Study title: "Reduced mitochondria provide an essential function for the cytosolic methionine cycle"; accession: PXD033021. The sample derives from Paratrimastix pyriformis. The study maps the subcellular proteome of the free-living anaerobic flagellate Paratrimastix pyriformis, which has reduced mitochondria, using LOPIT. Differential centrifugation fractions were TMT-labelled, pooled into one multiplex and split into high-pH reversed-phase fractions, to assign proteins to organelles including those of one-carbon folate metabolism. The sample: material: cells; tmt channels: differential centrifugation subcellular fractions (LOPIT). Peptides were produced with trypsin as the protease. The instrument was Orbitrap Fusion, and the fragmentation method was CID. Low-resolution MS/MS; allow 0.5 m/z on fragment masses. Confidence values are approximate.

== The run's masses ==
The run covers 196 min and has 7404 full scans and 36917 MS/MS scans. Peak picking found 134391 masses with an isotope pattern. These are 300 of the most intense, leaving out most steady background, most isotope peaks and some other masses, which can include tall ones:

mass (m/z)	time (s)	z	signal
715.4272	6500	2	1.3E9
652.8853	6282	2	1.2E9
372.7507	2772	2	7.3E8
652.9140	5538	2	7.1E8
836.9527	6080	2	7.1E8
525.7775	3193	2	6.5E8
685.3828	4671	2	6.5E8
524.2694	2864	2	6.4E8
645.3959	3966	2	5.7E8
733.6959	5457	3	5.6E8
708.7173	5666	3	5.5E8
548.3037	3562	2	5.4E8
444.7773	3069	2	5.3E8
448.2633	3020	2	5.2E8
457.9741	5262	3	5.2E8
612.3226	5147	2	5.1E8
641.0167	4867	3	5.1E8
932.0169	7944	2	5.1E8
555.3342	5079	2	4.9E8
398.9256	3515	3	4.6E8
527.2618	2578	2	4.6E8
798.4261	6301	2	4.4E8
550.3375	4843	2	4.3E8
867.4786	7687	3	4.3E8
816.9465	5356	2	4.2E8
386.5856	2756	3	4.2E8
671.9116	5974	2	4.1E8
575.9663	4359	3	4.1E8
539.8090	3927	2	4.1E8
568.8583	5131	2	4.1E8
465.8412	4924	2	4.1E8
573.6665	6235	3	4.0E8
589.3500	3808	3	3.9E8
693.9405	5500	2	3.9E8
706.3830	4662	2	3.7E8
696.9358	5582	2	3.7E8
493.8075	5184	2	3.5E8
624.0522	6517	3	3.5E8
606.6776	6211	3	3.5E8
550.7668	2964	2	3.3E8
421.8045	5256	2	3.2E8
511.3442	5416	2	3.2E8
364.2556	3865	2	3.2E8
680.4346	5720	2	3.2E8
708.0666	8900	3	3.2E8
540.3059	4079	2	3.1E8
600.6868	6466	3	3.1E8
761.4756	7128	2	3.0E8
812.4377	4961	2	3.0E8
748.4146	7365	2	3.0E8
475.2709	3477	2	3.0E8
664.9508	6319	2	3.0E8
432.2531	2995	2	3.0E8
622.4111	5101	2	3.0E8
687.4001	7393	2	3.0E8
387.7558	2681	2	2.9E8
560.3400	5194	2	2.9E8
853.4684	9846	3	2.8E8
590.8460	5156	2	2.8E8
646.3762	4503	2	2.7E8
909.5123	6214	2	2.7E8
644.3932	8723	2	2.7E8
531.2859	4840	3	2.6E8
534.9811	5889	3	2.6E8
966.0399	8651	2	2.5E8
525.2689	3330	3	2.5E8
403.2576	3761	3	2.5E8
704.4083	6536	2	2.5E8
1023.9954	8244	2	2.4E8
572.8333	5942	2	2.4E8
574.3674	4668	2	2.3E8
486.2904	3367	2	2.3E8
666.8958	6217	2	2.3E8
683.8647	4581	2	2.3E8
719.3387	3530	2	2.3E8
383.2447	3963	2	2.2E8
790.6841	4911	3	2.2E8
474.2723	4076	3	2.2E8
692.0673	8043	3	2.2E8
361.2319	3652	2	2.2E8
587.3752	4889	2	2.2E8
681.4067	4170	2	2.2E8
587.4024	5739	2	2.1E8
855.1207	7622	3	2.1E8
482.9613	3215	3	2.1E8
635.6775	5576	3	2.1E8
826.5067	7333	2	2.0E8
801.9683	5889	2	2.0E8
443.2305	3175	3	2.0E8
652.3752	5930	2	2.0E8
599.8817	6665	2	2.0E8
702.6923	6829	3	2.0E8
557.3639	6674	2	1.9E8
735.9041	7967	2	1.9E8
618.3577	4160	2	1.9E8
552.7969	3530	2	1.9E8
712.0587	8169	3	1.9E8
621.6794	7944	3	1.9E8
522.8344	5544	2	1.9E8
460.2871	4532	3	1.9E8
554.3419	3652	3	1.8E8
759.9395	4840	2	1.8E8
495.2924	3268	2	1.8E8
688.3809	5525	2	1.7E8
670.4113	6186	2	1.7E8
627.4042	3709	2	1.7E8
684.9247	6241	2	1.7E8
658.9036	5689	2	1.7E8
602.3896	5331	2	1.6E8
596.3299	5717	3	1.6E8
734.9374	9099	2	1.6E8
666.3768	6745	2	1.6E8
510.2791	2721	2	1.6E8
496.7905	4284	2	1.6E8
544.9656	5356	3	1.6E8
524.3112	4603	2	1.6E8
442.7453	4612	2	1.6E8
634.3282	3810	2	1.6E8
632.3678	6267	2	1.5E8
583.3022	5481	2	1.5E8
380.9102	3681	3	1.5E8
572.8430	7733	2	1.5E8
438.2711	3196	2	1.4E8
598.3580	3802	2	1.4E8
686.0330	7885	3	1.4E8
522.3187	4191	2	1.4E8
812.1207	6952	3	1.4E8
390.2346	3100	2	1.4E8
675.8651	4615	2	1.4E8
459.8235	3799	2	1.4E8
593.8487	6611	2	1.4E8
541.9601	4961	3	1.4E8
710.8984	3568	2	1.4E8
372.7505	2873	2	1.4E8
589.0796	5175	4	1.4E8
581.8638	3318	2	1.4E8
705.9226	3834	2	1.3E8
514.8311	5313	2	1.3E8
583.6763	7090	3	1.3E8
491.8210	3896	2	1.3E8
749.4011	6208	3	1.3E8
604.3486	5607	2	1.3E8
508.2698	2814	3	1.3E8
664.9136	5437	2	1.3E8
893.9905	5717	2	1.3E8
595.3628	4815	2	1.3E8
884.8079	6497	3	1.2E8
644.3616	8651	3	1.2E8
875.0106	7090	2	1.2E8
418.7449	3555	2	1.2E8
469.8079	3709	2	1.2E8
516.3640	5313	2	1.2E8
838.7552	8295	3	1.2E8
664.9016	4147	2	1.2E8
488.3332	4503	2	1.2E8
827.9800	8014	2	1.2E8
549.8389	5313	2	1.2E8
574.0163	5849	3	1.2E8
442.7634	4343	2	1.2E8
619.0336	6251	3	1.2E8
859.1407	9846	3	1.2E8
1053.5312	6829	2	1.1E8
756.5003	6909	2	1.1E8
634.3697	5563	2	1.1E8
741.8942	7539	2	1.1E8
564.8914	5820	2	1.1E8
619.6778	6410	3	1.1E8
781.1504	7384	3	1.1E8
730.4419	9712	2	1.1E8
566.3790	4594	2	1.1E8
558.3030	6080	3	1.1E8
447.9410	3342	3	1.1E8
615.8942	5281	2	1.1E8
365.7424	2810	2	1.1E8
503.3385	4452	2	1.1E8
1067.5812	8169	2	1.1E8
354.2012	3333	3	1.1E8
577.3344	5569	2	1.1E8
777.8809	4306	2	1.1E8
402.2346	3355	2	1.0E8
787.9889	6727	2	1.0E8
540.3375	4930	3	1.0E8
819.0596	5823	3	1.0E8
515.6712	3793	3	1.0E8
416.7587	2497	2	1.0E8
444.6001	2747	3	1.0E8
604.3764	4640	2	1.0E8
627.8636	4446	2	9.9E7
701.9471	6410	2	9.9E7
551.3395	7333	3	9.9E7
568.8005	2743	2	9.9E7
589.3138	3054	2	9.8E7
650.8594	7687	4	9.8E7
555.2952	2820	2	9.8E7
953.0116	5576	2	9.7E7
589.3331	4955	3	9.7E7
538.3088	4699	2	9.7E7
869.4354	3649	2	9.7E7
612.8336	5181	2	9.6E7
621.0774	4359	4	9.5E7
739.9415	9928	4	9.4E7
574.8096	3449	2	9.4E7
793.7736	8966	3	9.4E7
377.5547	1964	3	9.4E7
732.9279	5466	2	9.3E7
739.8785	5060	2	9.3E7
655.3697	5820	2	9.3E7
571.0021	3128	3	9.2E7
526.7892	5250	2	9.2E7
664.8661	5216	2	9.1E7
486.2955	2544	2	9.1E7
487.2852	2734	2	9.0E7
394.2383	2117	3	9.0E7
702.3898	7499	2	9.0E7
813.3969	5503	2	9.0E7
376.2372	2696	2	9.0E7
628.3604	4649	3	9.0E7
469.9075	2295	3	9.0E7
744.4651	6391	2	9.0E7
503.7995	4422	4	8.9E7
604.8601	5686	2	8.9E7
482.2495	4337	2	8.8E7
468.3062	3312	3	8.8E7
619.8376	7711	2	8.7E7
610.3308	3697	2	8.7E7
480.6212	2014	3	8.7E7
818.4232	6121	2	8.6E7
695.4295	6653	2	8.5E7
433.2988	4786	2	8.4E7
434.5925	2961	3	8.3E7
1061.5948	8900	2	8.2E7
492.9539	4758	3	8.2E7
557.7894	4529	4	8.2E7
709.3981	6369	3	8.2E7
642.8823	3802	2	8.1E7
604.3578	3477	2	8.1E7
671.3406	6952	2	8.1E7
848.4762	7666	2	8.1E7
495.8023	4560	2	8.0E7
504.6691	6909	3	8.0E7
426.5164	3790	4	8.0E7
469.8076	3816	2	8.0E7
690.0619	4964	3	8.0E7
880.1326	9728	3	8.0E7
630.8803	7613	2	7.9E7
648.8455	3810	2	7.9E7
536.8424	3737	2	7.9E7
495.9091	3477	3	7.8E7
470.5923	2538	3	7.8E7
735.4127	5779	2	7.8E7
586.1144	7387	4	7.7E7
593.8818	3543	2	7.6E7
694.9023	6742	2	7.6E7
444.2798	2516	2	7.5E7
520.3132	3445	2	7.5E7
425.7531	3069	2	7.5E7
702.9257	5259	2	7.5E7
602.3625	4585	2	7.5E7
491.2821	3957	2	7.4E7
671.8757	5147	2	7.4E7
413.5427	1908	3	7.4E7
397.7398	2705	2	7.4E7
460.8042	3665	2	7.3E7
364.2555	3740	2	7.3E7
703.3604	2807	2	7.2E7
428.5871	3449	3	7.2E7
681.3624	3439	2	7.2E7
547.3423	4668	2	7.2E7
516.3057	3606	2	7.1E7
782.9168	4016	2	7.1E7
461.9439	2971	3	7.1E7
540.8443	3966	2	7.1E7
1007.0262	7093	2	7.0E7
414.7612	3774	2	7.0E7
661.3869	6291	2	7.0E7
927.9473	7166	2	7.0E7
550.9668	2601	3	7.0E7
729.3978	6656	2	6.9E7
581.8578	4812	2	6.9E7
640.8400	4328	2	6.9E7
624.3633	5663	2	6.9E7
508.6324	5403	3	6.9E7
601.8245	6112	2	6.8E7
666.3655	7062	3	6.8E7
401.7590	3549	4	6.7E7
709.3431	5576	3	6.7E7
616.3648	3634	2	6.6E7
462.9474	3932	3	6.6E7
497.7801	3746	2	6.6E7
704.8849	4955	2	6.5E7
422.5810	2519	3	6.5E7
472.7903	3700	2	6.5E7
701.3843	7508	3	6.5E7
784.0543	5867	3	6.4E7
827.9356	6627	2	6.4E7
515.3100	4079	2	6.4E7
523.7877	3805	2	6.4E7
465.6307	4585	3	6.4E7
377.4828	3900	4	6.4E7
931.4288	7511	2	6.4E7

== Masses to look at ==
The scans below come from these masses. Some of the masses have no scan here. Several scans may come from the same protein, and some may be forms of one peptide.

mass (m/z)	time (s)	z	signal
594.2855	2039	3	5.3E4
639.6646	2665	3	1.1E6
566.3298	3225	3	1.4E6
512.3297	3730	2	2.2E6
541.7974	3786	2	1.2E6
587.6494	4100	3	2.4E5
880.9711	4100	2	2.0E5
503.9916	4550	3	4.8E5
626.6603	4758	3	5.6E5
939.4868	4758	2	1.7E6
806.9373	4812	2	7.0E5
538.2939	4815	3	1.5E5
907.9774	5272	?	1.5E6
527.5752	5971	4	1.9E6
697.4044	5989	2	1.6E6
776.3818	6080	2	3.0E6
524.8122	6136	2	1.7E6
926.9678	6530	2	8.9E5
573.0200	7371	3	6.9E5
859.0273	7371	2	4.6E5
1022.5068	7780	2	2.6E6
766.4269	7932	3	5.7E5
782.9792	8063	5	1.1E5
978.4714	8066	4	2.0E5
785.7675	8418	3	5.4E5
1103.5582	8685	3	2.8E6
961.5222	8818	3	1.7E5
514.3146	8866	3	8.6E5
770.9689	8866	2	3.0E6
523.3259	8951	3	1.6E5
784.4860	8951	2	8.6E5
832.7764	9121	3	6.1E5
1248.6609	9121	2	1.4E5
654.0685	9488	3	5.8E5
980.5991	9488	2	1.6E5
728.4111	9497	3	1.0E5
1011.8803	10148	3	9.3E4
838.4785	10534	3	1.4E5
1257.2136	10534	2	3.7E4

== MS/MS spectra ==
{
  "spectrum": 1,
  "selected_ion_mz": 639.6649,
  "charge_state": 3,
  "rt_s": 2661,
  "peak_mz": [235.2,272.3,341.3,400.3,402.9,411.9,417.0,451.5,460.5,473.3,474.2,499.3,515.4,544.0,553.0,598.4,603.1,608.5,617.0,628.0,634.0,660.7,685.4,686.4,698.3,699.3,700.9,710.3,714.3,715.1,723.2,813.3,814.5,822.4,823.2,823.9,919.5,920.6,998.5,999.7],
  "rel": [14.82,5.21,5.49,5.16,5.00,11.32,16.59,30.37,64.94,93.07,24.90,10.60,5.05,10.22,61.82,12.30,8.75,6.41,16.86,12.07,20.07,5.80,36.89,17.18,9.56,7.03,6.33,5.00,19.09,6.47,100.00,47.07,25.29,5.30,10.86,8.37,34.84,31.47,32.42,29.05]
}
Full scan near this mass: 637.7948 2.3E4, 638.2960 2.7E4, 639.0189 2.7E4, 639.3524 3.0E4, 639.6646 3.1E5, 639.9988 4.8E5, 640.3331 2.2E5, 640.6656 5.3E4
Fragment assignments: 272.3 y2 +PR, 400.3 y3 +Q, 499.3 y4 +V, 598.4 y5 +V, 685.4 y6 +S, 822.4 y7 +H, 411.9 y7 2+, 919.5 y8 +P, 460.5 y8 2+, 553.0 y10 2+ +GQ, 723.2 y13 2+ +PQD, 473.3 b2 +(tmt)-QD, 698.3 b4 +PQ, 813.3 b5 +D, 998.5 b7 +GQ, 617.0 b9 2+ +PH, 823.2 b13 2+, 402.9 y7-H2O 2+, 515.4 y9-H2O 2+, 544.0 y10-H2O 2+, 700.9 b11-H2O 2+, 634.0 prec-H2O 3+, 474.2 b2 isotope, 686.4 y6 isotope, 814.5 b5 isotope
Suggested sequence: (tmt)-QDPQDGQPHSVVQPR [very strong, 99%]
From: 1-phosphatidylinositol-3-phosphate 5-kinase (PAPYR_8462, A0ABQ8UHQ3)

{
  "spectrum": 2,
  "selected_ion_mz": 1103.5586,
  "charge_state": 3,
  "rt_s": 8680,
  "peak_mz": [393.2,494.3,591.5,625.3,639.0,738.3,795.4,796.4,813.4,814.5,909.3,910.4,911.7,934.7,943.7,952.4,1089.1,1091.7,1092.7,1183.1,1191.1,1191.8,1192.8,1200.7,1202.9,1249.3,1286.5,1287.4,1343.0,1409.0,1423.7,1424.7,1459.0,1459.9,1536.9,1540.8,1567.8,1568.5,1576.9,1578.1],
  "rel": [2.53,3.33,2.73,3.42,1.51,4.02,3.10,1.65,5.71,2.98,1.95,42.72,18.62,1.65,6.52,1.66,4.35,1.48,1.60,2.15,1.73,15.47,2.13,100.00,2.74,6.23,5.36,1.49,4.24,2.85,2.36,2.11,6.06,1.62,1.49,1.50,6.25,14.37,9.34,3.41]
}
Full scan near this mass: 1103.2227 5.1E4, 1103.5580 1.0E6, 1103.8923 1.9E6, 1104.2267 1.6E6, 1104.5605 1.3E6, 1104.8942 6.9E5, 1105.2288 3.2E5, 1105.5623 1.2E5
Fragment assignments: no ion series assigned
Suggested sequence: no reliable match

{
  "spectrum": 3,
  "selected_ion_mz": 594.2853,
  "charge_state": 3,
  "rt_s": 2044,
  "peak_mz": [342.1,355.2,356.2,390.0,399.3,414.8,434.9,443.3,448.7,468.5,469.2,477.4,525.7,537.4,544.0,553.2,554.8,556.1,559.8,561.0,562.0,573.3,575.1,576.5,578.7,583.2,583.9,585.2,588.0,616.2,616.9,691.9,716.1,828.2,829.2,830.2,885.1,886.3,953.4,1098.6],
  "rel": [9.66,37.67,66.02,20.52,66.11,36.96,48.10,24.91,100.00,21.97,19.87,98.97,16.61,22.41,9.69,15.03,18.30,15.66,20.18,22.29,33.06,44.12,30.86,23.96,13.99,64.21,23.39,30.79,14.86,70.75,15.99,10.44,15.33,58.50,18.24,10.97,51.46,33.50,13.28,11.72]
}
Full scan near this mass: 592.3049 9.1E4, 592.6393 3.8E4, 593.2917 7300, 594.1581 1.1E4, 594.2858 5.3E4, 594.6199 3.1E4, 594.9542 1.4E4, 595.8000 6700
Fragment assignments: 616.2 y5, 828.2 y7 +PD, 414.8 y7 2+, 885.1 y8 +G, 443.3 y8 2+, 1098.6 y10 +NV, 342.1 b4 2+, 399.3 b5 2+ +N, 448.7 b6 2+ +V, 953.4 b7 +G, 477.4 b7 2+, 525.7 b8 2+ +P, 583.2 b9 2+ +D, 829.2 y7 isotope, 886.3 y8 isotope
Suggested sequence: (tmt)-THSQNVGPDPDNDR [very strong, 99%]
From: 1-phosphatidylinositol-3-phosphate 5-kinase (PAPYR_8462, A0ABQ8UHQ3)

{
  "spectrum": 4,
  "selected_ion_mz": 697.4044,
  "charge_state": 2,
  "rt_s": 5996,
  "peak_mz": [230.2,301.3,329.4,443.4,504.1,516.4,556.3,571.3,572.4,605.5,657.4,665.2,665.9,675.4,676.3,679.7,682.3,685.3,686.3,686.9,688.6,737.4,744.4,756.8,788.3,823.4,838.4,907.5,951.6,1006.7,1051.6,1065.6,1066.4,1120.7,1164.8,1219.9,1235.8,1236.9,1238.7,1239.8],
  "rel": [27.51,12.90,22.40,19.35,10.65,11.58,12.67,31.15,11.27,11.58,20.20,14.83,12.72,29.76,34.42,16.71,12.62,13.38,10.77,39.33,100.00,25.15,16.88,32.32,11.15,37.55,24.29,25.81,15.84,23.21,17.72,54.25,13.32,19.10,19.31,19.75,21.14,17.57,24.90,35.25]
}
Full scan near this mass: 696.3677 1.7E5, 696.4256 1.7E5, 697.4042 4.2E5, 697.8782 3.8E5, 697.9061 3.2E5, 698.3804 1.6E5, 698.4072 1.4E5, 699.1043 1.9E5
Fragment assignments: 737.4 y6, 838.4 y7 +T, 951.6 y8 +L, 1065.6 y9 +N, 329.4 b1 +(tmt)-V, 443.4 b2 +N, 556.3 b3 +L, 657.4 b4 +T, 744.4 b5 +S, 907.5 b6 +Y, 1006.7 b7 +V, 1120.7 b8 +N, 1219.9 b9 +V, 301.3 a1, 688.6 prec-H2O 2+, 1066.4 y9 isotope
Suggested sequence: (tmt)-VNLTSYVNVR [very strong, 99%]
From: F-box domain-containing protein (PAPYR_993, A0ABQ8UTB3)

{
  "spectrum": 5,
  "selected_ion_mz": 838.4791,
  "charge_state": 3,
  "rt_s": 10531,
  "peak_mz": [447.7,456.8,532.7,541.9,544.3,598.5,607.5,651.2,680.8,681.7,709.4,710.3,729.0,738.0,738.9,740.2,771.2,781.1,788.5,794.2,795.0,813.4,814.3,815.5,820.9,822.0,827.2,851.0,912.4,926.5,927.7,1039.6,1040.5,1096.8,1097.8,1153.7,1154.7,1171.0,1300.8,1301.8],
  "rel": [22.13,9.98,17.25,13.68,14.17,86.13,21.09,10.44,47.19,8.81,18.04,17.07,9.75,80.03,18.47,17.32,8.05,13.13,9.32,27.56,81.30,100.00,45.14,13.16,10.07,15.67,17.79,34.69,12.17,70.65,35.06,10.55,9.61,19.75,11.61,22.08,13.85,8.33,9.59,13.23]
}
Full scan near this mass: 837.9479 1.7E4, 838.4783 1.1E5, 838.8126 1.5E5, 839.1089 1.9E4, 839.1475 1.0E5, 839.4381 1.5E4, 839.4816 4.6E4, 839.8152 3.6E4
Fragment assignments: 813.4 y7, 926.5 y8 +I, 1039.6 y9 +I, 1096.8 y10 +G, 1153.7 y11 +G, 1300.8 y12 +F, 651.2 y12 2+, 544.3 b3 +(tmt)-QAD, 740.2 b5 +PV, 912.4 b7 +TA, 607.5 b10 2+ +STL, 680.8 b11 2+ +F, 709.4 b12 2+ +G, 738.0 b13 2+ +G, 851.0 b15 2+ +II, 729.0 b13-H2O 2+, 814.3 y7 isotope, 927.7 y8 isotope, 1097.8 y10 isotope, 1154.7 y11 isotope
Suggested sequence: (tmt)-QADPVTASTLFGGIIPVSELLR [strong, 90%]
From: Uncharacterized protein (PAPYR_9488, A0ABQ8U888)

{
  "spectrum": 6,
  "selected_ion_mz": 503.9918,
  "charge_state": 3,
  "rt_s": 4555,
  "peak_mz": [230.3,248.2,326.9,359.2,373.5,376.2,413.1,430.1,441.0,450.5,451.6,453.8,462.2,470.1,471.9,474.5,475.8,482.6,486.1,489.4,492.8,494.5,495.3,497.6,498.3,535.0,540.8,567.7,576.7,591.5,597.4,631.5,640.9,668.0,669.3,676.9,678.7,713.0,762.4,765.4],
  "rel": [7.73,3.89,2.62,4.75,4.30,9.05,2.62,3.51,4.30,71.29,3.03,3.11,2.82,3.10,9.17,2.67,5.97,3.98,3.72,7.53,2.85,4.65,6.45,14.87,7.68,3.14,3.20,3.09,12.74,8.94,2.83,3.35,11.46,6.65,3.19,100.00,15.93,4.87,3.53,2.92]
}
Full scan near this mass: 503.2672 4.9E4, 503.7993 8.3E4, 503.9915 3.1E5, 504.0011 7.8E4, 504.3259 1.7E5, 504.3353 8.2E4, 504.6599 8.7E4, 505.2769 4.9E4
Fragment assignments: 376.2 y1 +K(tmt), 497.6 y4 2+ +LFK(tmt), 540.8 y5 2+ +S, 576.7 y6 2+ +A, 430.1 b2 +(tmt)-EA
Suggested sequence: (tmt)-EASLFK(tmt)K(tmt) [moderate, 80%]
From: Drug/Metabolite Transporter (PAPYR_8935, A0ABQ8UD29), if the peptide is right

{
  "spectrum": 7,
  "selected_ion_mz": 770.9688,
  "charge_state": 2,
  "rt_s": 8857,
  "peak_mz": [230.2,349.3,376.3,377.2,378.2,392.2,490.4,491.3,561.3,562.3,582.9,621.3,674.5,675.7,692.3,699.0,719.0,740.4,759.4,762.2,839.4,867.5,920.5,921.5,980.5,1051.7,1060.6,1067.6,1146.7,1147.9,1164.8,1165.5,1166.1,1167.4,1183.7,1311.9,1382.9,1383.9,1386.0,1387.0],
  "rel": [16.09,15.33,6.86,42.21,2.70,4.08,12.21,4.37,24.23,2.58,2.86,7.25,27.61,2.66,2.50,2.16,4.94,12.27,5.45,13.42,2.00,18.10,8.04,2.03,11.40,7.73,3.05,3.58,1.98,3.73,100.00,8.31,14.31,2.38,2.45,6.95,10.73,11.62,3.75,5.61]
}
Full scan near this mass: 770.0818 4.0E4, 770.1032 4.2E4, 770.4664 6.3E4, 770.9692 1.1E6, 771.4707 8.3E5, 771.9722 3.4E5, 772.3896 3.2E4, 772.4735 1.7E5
Fragment assignments: 376.3 y1 +K(tmt), 490.4 y2 +N, 561.3 y3 +A, 674.5 y4 +I, 920.5 y6 +FV, 1067.6 y7 +F, 1164.8 y8 +P, 582.9 y8 2+, 377.2 b1 +(tmt)-F, 621.3 b3 +PF, 867.5 b5 +FV, 980.5 b6 +I, 1051.7 b7 +A, 1165.5 b8 +N, 1146.7 y8-H2O, 349.3 a1, 740.4 a4, 762.2 prec-H2O 2+, 378.2 b1 isotope, 491.3 y2 isotope, 562.3 y3 isotope, 921.5 y6 isotope
Suggested sequence: (tmt)-FPFFVIANK(tmt) [very strong, 99%]
From: Ras-related protein Rab-7A (PAPYR_280, A0ABQ8UVA7)

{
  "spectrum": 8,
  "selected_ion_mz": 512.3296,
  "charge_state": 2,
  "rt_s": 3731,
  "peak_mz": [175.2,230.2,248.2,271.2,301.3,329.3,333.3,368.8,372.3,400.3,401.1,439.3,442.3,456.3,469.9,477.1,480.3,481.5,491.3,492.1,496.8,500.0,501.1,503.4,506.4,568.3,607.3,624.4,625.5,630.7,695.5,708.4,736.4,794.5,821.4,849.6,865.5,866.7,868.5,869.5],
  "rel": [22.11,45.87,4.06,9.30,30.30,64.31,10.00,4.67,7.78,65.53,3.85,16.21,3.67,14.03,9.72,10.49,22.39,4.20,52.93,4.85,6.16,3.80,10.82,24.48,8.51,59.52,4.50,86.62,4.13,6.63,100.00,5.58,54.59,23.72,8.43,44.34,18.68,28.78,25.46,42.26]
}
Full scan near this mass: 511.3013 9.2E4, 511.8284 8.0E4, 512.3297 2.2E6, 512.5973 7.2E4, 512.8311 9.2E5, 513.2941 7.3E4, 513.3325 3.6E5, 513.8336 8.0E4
Fragment assignments: 175.2 y1 +R, 456.3 y4 +PAI, 624.4 y6 +PA, 695.5 y7 +A, 329.3 b1 +(tmt)-V, 400.3 b2 +A, 568.3 b4 +PA, 736.4 b6 +PA, 849.6 b7 +I, 271.2 y2-NH3, 439.3 y4-NH3, 480.3 b3-NH3, 301.3 a1, 372.3 a2, 708.4 a6, 503.4 prec-H2O 2+, 401.1 b2 isotope, 481.5 b3-NH3 isotope, 625.5 y6 isotope
Suggested sequence: (tmt)-VAPAPAIR [very strong, 99%]
From: WWE domain-containing protein (PAPYR_10033, A0ABQ8UAN2)

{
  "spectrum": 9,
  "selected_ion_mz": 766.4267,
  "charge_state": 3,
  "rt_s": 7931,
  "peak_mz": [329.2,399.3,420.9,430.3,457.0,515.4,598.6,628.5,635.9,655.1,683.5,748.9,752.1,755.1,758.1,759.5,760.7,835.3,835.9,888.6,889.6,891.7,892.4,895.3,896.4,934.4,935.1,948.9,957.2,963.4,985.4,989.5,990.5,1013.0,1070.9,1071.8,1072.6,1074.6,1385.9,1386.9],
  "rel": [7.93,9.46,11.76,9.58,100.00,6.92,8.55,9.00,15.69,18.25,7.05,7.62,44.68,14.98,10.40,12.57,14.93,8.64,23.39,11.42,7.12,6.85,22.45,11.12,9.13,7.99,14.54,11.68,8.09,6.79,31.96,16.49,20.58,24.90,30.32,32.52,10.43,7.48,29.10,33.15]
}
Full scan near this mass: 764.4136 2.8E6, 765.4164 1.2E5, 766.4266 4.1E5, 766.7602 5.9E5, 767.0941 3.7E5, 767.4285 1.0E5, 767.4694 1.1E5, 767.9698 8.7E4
Fragment assignments: 515.4 y4, 628.5 y5 +L, 759.5 y6 +M, 888.6 y7 +E, 989.5 y8 +T, 1385.9 y11 +PWL, 934.4 y15 2+, 985.4 y16 2+ +T, 329.2 b1 +(tmt)-V, 430.3 b2 +T, 399.3 b5 2+ +PNR, 457.0 b6 2+ +D, 598.6 b8 2+ +PW, 655.1 b9 2+ +L, 835.3 b12 2+ +TEM, 892.4 b13 2+ +L, 948.9 b14 2+ +L, 1013.0 b15 2+ +Q, 635.9 y10-H2O 2+, 760.7 prec-H2O 3+, 889.6 y7 isotope
Suggested sequence: (tmt)-VTPNRDPWLTEMLLQVR [very strong, 99%]
From: Uncharacterized protein (PAPYR_8901, A0ABQ8U9L5)

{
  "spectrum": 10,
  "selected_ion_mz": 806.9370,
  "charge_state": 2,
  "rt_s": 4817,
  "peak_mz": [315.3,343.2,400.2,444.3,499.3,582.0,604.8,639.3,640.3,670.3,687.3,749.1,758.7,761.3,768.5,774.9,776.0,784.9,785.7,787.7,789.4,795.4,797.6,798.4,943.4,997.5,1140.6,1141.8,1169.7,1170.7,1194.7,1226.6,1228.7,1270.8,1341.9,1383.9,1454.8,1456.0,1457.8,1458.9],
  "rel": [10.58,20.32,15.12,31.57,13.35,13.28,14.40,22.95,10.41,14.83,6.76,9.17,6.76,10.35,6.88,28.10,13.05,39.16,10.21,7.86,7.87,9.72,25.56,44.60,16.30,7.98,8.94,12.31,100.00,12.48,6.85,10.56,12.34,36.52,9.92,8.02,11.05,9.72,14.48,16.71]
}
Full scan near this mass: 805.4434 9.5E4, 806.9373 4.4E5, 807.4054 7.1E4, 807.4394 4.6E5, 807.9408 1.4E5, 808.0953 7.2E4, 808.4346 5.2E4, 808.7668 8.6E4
Fragment assignments: 687.3 y6, 943.4 y8 +QQ, 1169.7 y10 +PE, 1270.8 y11 +T, 343.2 b1 +(tmt)-L, 444.3 b2 +T, 670.3 b4 +PE, 997.5 b7 +QQA, 1228.7 b9 +AC(cam), 315.3 a1, 1170.7 y10 isotope
Suggested sequence: (tmt)-LTPEQQAAC(cam)LPR [very strong, 99%]
From: Uncharacterized protein (PAPYR_7686, A0ABQ8UGF4)

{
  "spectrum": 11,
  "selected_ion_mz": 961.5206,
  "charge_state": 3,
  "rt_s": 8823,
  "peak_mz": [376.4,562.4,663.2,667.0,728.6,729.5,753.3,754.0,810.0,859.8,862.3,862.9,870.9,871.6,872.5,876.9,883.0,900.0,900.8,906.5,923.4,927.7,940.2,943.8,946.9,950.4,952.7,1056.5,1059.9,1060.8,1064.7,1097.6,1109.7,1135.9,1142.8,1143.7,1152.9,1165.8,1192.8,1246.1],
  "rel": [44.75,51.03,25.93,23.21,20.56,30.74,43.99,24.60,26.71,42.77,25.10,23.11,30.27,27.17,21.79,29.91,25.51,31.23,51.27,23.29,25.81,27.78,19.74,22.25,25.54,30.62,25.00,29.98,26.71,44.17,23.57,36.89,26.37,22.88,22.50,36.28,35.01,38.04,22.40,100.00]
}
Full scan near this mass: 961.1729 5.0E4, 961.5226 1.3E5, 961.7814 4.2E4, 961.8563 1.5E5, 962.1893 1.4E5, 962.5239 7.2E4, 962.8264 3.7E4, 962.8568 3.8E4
Fragment assignments: 376.4 y1 +K(tmt), 562.4 y2 +W, 663.2 y3 +T, 950.4 y5 +WT, 1165.8 y7 +SQ, 729.5 b5, 1064.7 b8 +YAT, 1192.8 b10 +GA, 753.3 b13 2+ +QQG, 810.0 b14 2+ +L, 859.8 b15 2+ +V, 1059.9 b18 2+ +SQW
Suggested sequence: (tmt)-LADTVYATGAQQGLVSQWTTWK(tmt) [strong, 90%]
From: Uncharacterized protein (PAPYR_3739, A0ABQ8URN8)

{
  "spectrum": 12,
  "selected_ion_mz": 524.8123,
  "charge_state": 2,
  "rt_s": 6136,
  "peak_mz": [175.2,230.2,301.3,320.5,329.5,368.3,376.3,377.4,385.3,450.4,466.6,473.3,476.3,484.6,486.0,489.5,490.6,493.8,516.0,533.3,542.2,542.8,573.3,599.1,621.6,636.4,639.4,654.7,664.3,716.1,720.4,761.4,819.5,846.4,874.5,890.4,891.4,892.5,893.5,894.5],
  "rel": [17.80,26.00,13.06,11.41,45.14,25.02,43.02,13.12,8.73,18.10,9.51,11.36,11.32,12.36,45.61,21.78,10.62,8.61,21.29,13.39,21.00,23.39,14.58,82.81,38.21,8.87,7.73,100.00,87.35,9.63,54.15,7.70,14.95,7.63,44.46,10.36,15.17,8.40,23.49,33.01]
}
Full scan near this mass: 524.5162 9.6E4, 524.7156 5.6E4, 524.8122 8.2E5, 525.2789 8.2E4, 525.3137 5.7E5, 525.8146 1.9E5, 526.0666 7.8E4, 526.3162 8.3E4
Fragment assignments: 175.2 y1 +R, 385.3 y3 +PL, 573.3 y5 +GM, 720.4 y6 +F, 476.3 b2 +(tmt)-VF, 533.3 b3 +G, 664.3 b4 +M, 761.4 b5 +P, 874.5 b6 +L, 368.3 y3-NH3, 301.3 a1, 636.4 a4, 846.4 a6, 516.0 prec-H2O 2+
Suggested sequence: (tmt)-VFGMPLR [very strong, 99%]
From: F-box domain-containing protein (PAPYR_993, A0ABQ8UTB3)

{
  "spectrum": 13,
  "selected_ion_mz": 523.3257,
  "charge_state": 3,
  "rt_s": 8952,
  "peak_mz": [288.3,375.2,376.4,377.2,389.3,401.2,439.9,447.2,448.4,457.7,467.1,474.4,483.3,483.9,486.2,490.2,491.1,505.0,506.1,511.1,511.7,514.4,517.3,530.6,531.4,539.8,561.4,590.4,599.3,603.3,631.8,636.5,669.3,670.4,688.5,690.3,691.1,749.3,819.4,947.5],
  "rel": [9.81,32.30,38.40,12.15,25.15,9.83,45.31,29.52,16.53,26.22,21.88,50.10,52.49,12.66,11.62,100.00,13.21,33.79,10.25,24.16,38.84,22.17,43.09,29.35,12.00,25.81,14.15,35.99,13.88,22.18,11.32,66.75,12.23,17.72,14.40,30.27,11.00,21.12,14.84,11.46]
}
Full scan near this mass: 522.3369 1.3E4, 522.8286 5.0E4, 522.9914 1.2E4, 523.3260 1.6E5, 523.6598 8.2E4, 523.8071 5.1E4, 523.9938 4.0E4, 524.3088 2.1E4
Fragment assignments: 288.3 y2 +LR, 389.3 y3 +T, 490.2 y4 +T, 603.3 y5 +L, 690.3 y6 +S, 819.4 y7 +E, 467.1 y8 2+ +L, 636.5 b4, 749.3 b5 +L, 439.9 b6 2+ +E, 483.3 b7 2+ +S, 539.8 b8 2+ +L, 590.4 b9 2+ +T, 947.5 b7-H2O, 474.4 b7-H2O 2+, 688.5 b11-H2O 2+, 517.3 prec-H2O 3+, 491.1 y4 isotope
Suggested sequence: (tmt)-LPPVLESLTTLR [very strong, 99%]
From: F-box domain-containing protein (PAPYR_993, A0ABQ8UTB3)

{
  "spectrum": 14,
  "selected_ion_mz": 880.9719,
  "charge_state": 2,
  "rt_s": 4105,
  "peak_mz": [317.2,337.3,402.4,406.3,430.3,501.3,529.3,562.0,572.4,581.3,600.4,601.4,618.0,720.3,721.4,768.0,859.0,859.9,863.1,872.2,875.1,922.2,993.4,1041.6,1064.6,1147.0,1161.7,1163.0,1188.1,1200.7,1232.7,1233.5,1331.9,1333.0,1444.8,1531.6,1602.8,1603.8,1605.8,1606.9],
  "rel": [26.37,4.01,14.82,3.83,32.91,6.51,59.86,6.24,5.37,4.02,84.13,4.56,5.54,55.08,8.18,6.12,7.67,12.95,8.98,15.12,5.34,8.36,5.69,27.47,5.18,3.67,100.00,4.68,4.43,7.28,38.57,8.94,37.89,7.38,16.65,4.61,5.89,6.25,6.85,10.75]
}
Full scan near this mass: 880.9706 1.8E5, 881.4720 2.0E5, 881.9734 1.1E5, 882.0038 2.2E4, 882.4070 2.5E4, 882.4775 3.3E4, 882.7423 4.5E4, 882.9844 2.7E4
Fragment assignments: 720.3 y8, 922.2 y10 +SD, 993.4 y11 +A, 1064.6 y12 +A, 1161.7 y13 +P, 581.3 y13 2+, 1232.7 y14 +A, 1331.9 y15 +V, 1444.8 y16 +I, 317.2 b1 +(tmt)-S, 430.3 b2 +I, 529.3 b3 +V, 600.4 b4 +A, 1041.6 b9, 402.4 a2, 501.3 a3, 572.4 a4, 872.2 prec-H2O 2+, 601.4 b4 isotope, 721.4 y8 isotope, 1233.5 y14 isotope, 1333.0 y15 isotope
Suggested sequence: (tmt)-SIVAPAASDSAATGGTR [very strong, 99%]
From: WWE domain-containing protein (PAPYR_10033, A0ABQ8UAN2)

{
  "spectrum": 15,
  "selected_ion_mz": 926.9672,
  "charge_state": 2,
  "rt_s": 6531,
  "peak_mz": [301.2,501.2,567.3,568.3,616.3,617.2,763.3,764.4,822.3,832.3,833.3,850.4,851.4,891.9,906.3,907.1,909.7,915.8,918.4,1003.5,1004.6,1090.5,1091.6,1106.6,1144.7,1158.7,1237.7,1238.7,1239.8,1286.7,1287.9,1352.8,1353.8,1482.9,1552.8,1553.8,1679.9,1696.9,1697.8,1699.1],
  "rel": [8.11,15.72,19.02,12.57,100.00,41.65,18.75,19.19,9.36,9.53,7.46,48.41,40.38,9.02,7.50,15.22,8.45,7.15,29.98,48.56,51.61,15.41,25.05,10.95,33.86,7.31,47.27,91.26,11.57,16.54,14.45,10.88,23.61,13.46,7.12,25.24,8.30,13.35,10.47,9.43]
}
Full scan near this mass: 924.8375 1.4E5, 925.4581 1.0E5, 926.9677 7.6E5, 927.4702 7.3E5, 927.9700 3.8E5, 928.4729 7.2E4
Fragment assignments: 567.3 y5, 906.3 y8 +PIE, 1003.5 y9 +P, 1090.5 y10 +S, 1237.7 y11 +F, 1352.8 y12 +D, 1552.8 y14 +AE, 301.2 b1 +(tmt)-A, 501.2 b3 +AE, 616.3 b4 +D, 763.3 b5 +F, 850.4 b6 +S, 1286.7 b10, 832.3 b6-H2O, 822.3 a6, 617.2 b4 isotope, 1287.9 b10 isotope
Suggested sequence: (tmt)-AAEDFSPPIESSFAR [very strong, 99%]
From: 1-phosphatidylinositol-3-phosphate 5-kinase (PAPYR_8462, A0ABQ8UHQ3)

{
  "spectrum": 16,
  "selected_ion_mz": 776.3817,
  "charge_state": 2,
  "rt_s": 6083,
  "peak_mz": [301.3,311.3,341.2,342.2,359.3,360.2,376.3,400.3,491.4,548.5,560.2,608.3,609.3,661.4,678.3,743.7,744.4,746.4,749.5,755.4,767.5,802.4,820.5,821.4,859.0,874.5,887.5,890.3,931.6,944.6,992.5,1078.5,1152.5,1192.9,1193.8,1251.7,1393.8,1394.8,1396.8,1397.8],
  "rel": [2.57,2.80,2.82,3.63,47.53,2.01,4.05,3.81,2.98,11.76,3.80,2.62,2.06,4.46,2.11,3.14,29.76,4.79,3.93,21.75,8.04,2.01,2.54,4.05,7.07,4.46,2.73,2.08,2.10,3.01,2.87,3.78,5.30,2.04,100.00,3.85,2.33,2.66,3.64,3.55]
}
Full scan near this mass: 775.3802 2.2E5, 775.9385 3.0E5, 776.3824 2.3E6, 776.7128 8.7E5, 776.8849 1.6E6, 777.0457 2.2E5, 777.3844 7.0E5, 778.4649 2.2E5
Fragment assignments: 359.3 y3 +PSR, 311.3 y5 2+ +FD, 678.3 y6 +G, 992.5 y8 +WQ, 1152.5 y9 +C(cam), 1251.7 y10 +V, 301.3 b1 +(tmt)-A, 400.3 b2 +V, 560.2 b3 +C(cam), 746.4 b4 +W, 874.5 b5 +Q, 931.6 b6 +G, 1078.5 b7 +F, 1193.8 b8 +D, 341.2 y3-H2O, 342.2 y3-NH3, 661.4 y6-NH3, 767.5 prec-H2O 2+, 360.2 y3 isotope
Suggested sequence: (tmt)-AVC(cam)WQGFDPSR [very strong, 99%]
From: WWE domain-containing protein (PAPYR_10033, A0ABQ8UAN2)

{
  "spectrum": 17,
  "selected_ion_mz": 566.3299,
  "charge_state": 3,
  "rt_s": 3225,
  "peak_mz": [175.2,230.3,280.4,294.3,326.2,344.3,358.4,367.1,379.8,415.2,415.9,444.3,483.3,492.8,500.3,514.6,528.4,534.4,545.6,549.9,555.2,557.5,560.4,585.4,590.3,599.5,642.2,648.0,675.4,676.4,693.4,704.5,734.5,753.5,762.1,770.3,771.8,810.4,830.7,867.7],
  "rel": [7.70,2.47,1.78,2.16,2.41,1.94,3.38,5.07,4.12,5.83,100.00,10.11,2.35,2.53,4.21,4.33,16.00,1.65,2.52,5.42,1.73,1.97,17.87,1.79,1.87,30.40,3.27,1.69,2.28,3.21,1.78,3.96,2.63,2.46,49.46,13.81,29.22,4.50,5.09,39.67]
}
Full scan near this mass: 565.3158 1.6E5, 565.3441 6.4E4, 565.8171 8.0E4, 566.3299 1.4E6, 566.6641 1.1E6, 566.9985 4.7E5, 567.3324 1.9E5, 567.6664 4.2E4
Fragment assignments: 175.2 y1 +R, 500.3 y4 +PLD, 642.2 y6 +AA, 810.4 y8 +PA, 867.7 y9 +G, 294.3 b1 2+ +(tmt)-K(tmt), 358.4 b2 2+ +Q, 830.7 b3 +D, 415.9 b3 2+, 444.3 b4 2+ +G, 492.8 b5 2+ +P, 528.4 b6 2+ +A, 599.5 b8 2+ +AA, 704.5 b10 2+ +PL, 762.1 b11 2+ +D, 560.4 prec-H2O 3+
Suggested sequence: (tmt)-K(tmt)QDGPAAAPLDR [very strong, 99%]
From: Uncharacterized protein (PAPYR_5808, A0ABQ8ULP2)

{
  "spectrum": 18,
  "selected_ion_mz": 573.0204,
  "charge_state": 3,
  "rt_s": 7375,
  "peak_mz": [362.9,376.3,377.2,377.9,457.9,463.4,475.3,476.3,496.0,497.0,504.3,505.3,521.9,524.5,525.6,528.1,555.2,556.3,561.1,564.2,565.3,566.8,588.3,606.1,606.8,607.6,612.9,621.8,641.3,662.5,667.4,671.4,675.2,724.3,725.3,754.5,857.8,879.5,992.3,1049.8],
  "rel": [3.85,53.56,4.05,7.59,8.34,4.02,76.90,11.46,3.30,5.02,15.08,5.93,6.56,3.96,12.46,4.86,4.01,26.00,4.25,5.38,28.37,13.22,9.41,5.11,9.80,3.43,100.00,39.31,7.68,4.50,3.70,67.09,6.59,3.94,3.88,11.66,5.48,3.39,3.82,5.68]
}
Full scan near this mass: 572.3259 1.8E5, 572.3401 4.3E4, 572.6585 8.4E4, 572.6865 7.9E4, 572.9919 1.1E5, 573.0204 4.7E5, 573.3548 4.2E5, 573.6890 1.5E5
Fragment assignments: 376.3 y1 +K(tmt), 475.3 y2 +V, 588.3 y3 +L, 528.1 b3 +(tmt)-NIA, 641.3 b4 +L, 754.5 b5 +L, 377.9 b5 2+, 457.9 b6 2+ +C(cam), 521.9 b7 2+ +Q, 565.3 b8 2+ +S, 621.8 b9 2+ +L, 671.4 b10 2+ +V, 556.3 b8-H2O 2+, 612.9 b9-H2O 2+, 662.5 b10-H2O 2+, 377.2 y1 isotope, 476.3 y2 isotope
Suggested sequence: (tmt)-NIALLC(cam)QSLVK(tmt) [very strong, 99%]
From: Uncharacterized protein (PAPYR_6280, A0ABQ8UFH3)

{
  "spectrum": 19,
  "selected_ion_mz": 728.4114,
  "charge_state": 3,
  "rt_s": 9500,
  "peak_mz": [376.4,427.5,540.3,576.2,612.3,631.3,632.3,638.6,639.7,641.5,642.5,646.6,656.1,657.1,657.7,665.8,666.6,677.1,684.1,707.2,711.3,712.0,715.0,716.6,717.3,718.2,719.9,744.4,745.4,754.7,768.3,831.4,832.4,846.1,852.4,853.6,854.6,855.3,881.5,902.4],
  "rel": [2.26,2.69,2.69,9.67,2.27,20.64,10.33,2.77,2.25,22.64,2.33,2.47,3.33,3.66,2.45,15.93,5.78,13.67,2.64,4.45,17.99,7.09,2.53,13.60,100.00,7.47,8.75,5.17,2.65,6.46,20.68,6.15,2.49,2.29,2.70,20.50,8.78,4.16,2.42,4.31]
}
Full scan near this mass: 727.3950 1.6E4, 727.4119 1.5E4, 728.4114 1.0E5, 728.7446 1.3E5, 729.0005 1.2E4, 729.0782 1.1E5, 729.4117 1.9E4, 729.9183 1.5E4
Fragment assignments: 631.3 y5, 744.4 y6 +L, 831.4 y7 +S, 902.4 y8 +A, 665.8 y12 2+, 754.7 b5, 853.6 b6 +V, 576.2 b9 2+ +PEA, 641.5 b10 2+ +M, 677.1 b11 2+ +A, 632.3 y5 isotope, 745.4 y6 isotope, 832.4 y7 isotope, 854.6 b6 isotope
Suggested sequence: (tmt)-LAVLQVPEAMASLPVMER [strong, 90%]
From: Uncharacterized protein (PAPYR_2927, A0ABQ8UTK9)

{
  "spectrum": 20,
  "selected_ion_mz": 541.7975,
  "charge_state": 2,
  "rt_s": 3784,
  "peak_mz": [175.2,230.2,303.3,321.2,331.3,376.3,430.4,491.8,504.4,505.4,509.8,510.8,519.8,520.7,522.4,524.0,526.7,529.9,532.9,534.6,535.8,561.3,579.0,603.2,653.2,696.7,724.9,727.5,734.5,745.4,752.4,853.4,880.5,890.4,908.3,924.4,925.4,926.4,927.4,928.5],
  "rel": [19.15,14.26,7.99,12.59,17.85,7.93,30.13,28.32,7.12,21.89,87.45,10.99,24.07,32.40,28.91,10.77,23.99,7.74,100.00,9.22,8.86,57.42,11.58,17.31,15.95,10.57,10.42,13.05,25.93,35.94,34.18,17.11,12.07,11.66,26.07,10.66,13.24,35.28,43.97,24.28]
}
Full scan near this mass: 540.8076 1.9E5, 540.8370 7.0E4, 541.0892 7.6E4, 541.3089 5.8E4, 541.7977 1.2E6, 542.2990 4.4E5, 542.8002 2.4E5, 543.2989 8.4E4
Fragment assignments: no ion series assigned
Suggested sequence: unknown

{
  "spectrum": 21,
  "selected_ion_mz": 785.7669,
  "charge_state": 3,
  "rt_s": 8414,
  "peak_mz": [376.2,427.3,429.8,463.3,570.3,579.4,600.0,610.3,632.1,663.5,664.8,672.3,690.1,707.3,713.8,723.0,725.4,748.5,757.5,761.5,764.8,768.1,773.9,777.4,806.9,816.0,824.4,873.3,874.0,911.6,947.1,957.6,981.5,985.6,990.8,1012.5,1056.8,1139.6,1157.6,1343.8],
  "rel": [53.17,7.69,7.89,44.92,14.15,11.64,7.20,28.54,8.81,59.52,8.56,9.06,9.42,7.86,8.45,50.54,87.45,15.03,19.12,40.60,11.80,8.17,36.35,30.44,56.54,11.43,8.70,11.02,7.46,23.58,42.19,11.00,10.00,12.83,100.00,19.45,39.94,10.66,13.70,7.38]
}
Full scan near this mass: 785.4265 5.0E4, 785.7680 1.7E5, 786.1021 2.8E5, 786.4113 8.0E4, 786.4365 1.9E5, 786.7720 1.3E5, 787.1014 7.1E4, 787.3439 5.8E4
Fragment assignments: 376.2 y1 +K(tmt), 463.3 y2 +S, 610.3 y3 +F, 725.4 y4 +D, 824.4 y5 +V, 911.6 y6 +S, 1012.5 y7 +T, 600.0 y8 2+ +W, 761.5 b5, 429.8 b6 2+ +P, 957.6 b7 +V, 1157.6 b9 +VT, 579.4 b9 2+, 1343.8 b10 +W, 672.3 b10 2+, 723.0 b11 2+ +T, 816.0 b13 2+ +SV, 873.3 b14 2+ +D, 947.1 b15 2+ +F, 990.8 b16 2+ +S, 707.3 y4-H2O, 1139.6 b9-H2O, 570.3 b9-H2O 2+, 663.5 b10-H2O 2+, 757.5 b12-H2O 2+, 806.9 b13-H2O 2+, 981.5 b16-H2O 2+
Suggested sequence: (tmt)-STTLEPVVTWTSVDFSK(tmt) [very strong, 99%]
From: EGF-like domain-containing protein (PAPYR_1514, A0ABQ8UW96)

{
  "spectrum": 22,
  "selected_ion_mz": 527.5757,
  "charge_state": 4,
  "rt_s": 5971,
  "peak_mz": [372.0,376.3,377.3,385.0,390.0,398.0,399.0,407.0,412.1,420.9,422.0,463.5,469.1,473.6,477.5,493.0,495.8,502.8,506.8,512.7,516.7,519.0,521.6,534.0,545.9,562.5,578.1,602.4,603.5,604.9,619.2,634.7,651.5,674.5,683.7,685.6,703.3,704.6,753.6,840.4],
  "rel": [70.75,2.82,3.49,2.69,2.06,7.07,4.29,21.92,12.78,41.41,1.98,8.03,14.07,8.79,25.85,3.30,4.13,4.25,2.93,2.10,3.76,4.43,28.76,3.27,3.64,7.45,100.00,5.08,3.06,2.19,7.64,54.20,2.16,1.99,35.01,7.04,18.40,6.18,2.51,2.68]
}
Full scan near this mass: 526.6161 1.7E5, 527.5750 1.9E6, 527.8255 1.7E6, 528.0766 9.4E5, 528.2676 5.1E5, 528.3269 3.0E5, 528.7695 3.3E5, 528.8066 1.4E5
Fragment assignments: 376.3 y1 +K(tmt), 473.6 y2 +P, 372.0 y4 2+ +IR, 521.6 y7 2+ +GIE, 634.7 y9 2+ +II, 469.1 y10 3+ +H, 753.6 y11 2+ +T, 377.3 b1 +(tmt)-F, 602.4 b3 +PQ, 840.4 b5 +TH, 420.9 b5 2+, 477.5 b6 2+ +I, 534.0 b7 2+ +I, 562.5 b8 2+ +G, 683.7 b10 2+ +IE, 703.3 b4 or y10 2+
Suggested sequence: (tmt)-FPQTHIIGIEIRPK(tmt) [very strong, 99%]
From: tRNA (guanine-N(7)-)-methyltransferase (PAPYR_2812, A0ABQ8UP76)

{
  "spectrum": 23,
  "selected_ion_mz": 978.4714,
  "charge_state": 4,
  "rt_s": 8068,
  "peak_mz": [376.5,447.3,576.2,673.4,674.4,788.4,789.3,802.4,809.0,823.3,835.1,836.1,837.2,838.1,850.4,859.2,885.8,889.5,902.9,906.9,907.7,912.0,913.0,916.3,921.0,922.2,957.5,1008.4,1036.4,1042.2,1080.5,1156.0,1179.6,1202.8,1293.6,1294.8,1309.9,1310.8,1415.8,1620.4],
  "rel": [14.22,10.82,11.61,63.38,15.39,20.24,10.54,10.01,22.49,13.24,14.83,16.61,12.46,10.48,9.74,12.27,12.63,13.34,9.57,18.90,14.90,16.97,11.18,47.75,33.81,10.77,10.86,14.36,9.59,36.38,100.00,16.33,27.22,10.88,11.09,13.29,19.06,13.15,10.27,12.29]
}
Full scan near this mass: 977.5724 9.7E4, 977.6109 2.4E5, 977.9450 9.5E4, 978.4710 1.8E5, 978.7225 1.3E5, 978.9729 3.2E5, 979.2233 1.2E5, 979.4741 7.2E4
Fragment assignments: 376.5 y1 +K(tmt), 447.3 y2 +A, 576.2 y3 +E, 673.4 y4 +P, 788.4 y5 +D, 889.5 y6 +T, 1293.6 y9 +DC(cam)E, 809.0 b13 2+, 916.3 b15 2+ +TL, 1202.8 b20 2+, 802.4 b20 3+, 1309.9 b22 2+ +DV, 912.0 b23 3+ +D, 1042.2 b26 3+ +C(cam)ET, 1080.5 b27 3+ +D, 906.9 b15-H2O 2+, 674.4 y4 isotope, 789.3 y5 isotope
Suggested sequence: (tmt)-EHGEAAVIAQHMLTLIDC(cam)NADVDC(cam)ETDPEAK(tmt) [strong, 90%]
From: Uncharacterized protein (PAPYR_6449, A0ABQ8UHQ2)

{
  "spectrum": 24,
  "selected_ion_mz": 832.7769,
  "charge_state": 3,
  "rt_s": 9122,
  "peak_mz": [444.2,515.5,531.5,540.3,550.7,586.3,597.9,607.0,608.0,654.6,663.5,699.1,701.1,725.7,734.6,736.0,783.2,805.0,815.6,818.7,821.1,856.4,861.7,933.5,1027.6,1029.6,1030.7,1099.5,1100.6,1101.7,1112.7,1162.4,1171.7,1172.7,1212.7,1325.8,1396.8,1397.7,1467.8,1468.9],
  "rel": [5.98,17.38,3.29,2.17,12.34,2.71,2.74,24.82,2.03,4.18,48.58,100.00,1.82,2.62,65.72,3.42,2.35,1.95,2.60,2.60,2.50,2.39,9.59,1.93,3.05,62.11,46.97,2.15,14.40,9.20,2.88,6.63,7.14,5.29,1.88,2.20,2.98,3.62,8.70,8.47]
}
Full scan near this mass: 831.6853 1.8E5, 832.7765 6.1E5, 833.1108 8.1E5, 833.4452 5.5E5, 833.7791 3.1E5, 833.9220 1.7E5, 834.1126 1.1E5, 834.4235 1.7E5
Fragment assignments: 444.2 y4, 531.5 y5 +S, 861.7 y8 +GC(cam)L, 1029.6 y10 +PA, 515.5 y10 2+, 1100.6 y11 +A, 1171.7 y12 +A, 586.3 y12 2+, 1397.7 y14 +LL, 821.1 y16 2+ +QD, 540.3 b2 +(tmt)-YF, 1099.5 b8, 1212.7 b9 +L, 607.0 b9 2+, 1325.8 b10 +L, 663.5 b10 2+, 1396.8 b11 +A, 699.1 b11 2+, 1467.8 b12 +A, 734.6 b12 2+, 783.2 b13 2+ +P, 818.7 b14 2+ +A, 550.7 y11 2+ or b8 2+, 1030.7 y10 isotope, 1101.7 y11 isotope, 1172.7 y12 isotope, 1468.9 b12 isotope
Suggested sequence: (tmt)-YFSASAQDLLAAPAGC(cam)LSGLVR [strong, 90%]
From: F-box domain-containing protein (PAPYR_993, A0ABQ8UTB3)

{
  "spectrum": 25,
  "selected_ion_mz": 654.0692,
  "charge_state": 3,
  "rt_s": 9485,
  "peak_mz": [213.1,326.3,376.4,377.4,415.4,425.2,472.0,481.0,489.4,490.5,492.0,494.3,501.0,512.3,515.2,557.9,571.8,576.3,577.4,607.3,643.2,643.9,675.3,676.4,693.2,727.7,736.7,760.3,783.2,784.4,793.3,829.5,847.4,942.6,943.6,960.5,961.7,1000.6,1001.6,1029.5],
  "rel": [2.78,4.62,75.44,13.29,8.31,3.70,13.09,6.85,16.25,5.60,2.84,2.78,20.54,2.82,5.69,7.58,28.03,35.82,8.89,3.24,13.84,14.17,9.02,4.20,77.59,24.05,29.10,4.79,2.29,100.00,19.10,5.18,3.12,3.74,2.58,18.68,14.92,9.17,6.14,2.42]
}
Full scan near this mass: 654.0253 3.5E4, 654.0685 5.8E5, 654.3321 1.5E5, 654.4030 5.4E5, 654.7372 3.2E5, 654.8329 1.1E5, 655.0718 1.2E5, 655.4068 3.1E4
Fragment assignments: 376.4 y1 +K(tmt), 489.4 y2 +L, 675.3 y4 +VS, 1000.6 y7 +PDL, 501.0 y7 2+, 760.3 b5, 847.4 b6 +S, 960.5 b7 +L, 481.0 b7 2+, 643.2 b10 2+ +PDL, 736.7 b12 2+ +VS, 492.0 y7-H2O 2+, 829.5 b6-H2O, 942.6 b7-H2O, 472.0 b7-H2O 2+, 576.3 y3 or b3, 693.2 y11 2+ or b11 2+, 793.3 b13 2+ or y13-H2O 2+, 377.4 y1 isotope, 490.5 y2 isotope, 676.4 y4 isotope, 943.6 b7-H2O isotope, 1001.6 y7 isotope
Suggested sequence: (tmt)-QAFLASLPDLVSLK(tmt) [very strong, 99%]
From: F-box domain-containing protein (PAPYR_993, A0ABQ8UTB3)

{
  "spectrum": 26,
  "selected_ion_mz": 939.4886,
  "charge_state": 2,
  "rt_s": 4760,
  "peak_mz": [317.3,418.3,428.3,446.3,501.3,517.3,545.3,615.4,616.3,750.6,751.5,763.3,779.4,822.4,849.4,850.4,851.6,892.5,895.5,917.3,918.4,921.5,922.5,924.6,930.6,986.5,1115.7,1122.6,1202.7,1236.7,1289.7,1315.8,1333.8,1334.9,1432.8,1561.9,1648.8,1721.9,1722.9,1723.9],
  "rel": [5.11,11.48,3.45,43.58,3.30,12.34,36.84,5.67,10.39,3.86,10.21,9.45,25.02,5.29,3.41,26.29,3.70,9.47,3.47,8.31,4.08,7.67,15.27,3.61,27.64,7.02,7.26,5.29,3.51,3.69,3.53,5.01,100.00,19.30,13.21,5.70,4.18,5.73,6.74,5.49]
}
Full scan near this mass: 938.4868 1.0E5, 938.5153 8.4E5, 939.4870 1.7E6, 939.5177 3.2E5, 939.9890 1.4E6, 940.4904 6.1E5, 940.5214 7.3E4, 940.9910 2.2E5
Fragment assignments: 763.3 y7, 892.5 y8 +E, 1122.6 y10 +TE, 1236.7 y11 +N, 1333.8 y12 +P, 1432.8 y13 +V, 1561.9 y14 +E, 317.3 b1 +(tmt)-S, 446.3 b2 +E, 545.3 b3 +V, 986.5 b7, 1115.7 b8 +E, 1202.7 b9 +S, 1289.7 b10 +S, 1315.8 y12-H2O, 428.3 b2-H2O, 418.3 a2, 517.3 a3, 930.6 prec-H2O 2+, 1334.9 y12 isotope
Suggested sequence: (tmt)-SEVPNTEESSISTLR [very strong, 99%]
From: Uncharacterized protein (PAPYR_6280, A0ABQ8UFH3)

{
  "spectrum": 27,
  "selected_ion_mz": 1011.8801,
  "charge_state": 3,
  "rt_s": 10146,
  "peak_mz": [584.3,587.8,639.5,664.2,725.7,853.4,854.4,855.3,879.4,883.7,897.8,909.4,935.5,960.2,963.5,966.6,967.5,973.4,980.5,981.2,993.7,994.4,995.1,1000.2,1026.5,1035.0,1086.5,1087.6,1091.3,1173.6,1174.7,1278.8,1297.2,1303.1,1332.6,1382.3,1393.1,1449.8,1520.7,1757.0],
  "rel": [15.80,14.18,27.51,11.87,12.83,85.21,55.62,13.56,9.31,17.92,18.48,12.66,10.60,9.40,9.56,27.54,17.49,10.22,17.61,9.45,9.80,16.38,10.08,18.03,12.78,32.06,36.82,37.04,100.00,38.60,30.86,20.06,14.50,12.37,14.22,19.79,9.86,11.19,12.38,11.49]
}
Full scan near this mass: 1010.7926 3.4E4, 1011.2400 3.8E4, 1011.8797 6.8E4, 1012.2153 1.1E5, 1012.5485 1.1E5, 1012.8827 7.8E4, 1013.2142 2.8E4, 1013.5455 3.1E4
Fragment assignments: 853.4 y7, 966.6 y8 +L, 639.5 y11 2+ +PTL, 1449.8 y13 +GD, 725.7 y13 2+, 1520.7 y14 +A, 973.4 b6, 1086.5 b7 +L, 1173.6 b8 +S, 1757.0 b15, 879.4 b15 2+, 1035.0 b18 2+ +PTL, 1091.3 b19 2+ +L, 1332.6 b23 2+, 854.4 y7 isotope, 967.5 y8 isotope, 1174.7 b8 isotope
Suggested sequence: (tmt)-WEEVTVLSPGSVAGDPTLLPQWAVPR [strong, 90%]
From: Uncharacterized protein (PAPYR_7686, A0ABQ8UGF4)

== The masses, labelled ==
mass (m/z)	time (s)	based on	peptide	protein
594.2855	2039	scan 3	(tmt)-THSQNVGPDPDNDR	1-phosphatidylinositol-3-phosphate 5-kinase (A0ABQ8UHQ3)
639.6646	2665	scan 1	(tmt)-QDPQDGQPHSVVQPR	1-phosphatidylinositol-3-phosphate 5-kinase (A0ABQ8UHQ3)
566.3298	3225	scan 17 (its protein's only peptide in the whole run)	(tmt)-K(tmt)QDGPAAAPLDR	Uncharacterized protein (A0ABQ8ULP2) (rests on one peptide)
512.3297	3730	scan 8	(tmt)-VAPAPAIR	WWE domain-containing protein (A0ABQ8UAN2)
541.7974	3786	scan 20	unlabelled	-
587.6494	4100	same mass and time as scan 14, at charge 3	(tmt)-SIVAPAASDSAATGGTR	WWE domain-containing protein (A0ABQ8UAN2)
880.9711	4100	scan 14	(tmt)-SIVAPAASDSAATGGTR	WWE domain-containing protein (A0ABQ8UAN2)
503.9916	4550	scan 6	(tmt)-EASLFK(tmt)K(tmt) (uncertain)	Drug/Metabolite Transporter (A0ABQ8UD29), if the peptide is right
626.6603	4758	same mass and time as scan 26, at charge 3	(tmt)-SEVPNTEESSISTLR	Uncharacterized protein (A0ABQ8UFH3)
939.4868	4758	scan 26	(tmt)-SEVPNTEESSISTLR	Uncharacterized protein (A0ABQ8UFH3)
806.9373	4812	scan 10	(tmt)-LTPEQQAAC(cam)LPR	Uncharacterized protein (A0ABQ8UGF4)
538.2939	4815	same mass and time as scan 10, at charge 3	(tmt)-LTPEQQAAC(cam)LPR	Uncharacterized protein (A0ABQ8UGF4)
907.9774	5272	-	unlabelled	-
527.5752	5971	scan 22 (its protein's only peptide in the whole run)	(tmt)-FPQTHIIGIEIRPK(tmt)	tRNA (guanine-N(7)-)-methyltransferase (A0ABQ8UP76) (rests on one peptide)
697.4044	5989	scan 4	(tmt)-VNLTSYVNVR	F-box domain-containing protein (A0ABQ8UTB3)
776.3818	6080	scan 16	(tmt)-AVC(cam)WQGFDPSR	WWE domain-containing protein (A0ABQ8UAN2)
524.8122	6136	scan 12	(tmt)-VFGMPLR	F-box domain-containing protein (A0ABQ8UTB3)
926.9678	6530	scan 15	(tmt)-AAEDFSPPIESSFAR	1-phosphatidylinositol-3-phosphate 5-kinase (A0ABQ8UHQ3)
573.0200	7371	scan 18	(tmt)-NIALLC(cam)QSLVK(tmt)	Uncharacterized protein (A0ABQ8UFH3)
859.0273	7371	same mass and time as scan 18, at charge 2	(tmt)-NIALLC(cam)QSLVK(tmt)	Uncharacterized protein (A0ABQ8UFH3)
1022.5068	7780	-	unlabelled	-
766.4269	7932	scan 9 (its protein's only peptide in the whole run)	(tmt)-VTPNRDPWLTEMLLQVR	Uncharacterized protein (A0ABQ8U9L5) (rests on one peptide)
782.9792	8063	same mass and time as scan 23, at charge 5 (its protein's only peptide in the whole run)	(tmt)-EHGEAAVIAQHMLTLIDC(cam)NADVDC(cam)ETDPEAK(tmt)	Uncharacterized protein (A0ABQ8UHQ2) (rests on one peptide)
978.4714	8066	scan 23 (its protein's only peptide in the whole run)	(tmt)-EHGEAAVIAQHMLTLIDC(cam)NADVDC(cam)ETDPEAK(tmt)	Uncharacterized protein (A0ABQ8UHQ2) (rests on one peptide)
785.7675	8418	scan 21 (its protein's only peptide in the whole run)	(tmt)-STTLEPVVTWTSVDFSK(tmt)	EGF-like domain-containing protein (A0ABQ8UW96) (rests on one peptide)
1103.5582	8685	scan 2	unlabelled	-
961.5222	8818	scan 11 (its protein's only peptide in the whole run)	(tmt)-LADTVYATGAQQGLVSQWTTWK(tmt)	Uncharacterized protein (A0ABQ8URN8) (rests on one peptide)
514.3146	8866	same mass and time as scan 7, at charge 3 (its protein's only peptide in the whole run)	(tmt)-FPFFVIANK(tmt)	Ras-related protein Rab-7A (A0ABQ8UVA7) (rests on one peptide)
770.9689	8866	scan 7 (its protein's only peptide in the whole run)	(tmt)-FPFFVIANK(tmt)	Ras-related protein Rab-7A (A0ABQ8UVA7) (rests on one peptide)
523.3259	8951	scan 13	(tmt)-LPPVLESLTTLR	F-box domain-containing protein (A0ABQ8UTB3)
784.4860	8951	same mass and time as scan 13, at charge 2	(tmt)-LPPVLESLTTLR	F-box domain-containing protein (A0ABQ8UTB3)
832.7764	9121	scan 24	(tmt)-YFSASAQDLLAAPAGC(cam)LSGLVR	F-box domain-containing protein (A0ABQ8UTB3)
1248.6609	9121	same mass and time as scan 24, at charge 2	(tmt)-YFSASAQDLLAAPAGC(cam)LSGLVR	F-box domain-containing protein (A0ABQ8UTB3)
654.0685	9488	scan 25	(tmt)-QAFLASLPDLVSLK(tmt)	F-box domain-containing protein (A0ABQ8UTB3)
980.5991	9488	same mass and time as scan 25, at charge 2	(tmt)-QAFLASLPDLVSLK(tmt)	F-box domain-containing protein (A0ABQ8UTB3)
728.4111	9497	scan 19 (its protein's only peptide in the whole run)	(tmt)-LAVLQVPEAMASLPVMER	Uncharacterized protein (A0ABQ8UTK9) (rests on one peptide)
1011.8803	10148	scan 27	(tmt)-WEEVTVLSPGSVAGDPTLLPQWAVPR	Uncharacterized protein (A0ABQ8UGF4)
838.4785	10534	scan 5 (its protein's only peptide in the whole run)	(tmt)-QADPVTASTLFGGIIPVSELLR	Uncharacterized protein (A0ABQ8U888) (rests on one peptide)
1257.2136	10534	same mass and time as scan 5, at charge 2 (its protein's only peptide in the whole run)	(tmt)-QADPVTASTLFGGIIPVSELLR	Uncharacterized protein (A0ABQ8U888) (rests on one peptide)

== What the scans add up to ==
- Scans 1, 3 and 15: 3 peptides of 1-phosphatidylinositol-3-phosphate 5-kinase (PAPYR_8462, A0ABQ8UHQ3). These scans cover residues 2329-2343, 2475-2488 and 2500-2514 of its 2588 residues.
- Scans 4, 12, 13, 24 and 25: 5 peptides of F-box domain-containing protein (PAPYR_993, A0ABQ8UTB3). These scans cover residues 384-393, 606-619, 750-761, 765-786 and 825-831 of its 1094 residues.
- Scans 8, 14 and 16: 3 peptides of WWE domain-containing protein (PAPYR_10033, A0ABQ8UAN2). These scans cover residues 73-83, 410-417 and 447-463 of its 656 residues.
- Scans 10 and 27: 2 peptides of Uncharacterized protein (PAPYR_7686, A0ABQ8UGF4). These scans cover residues 293-318 and 504-515 of its 918 residues.
- Scans 18 and 26: 2 peptides of Uncharacterized protein (PAPYR_6280, A0ABQ8UFH3). These scans cover residues 71-85 and 89-99 of its 384 residues.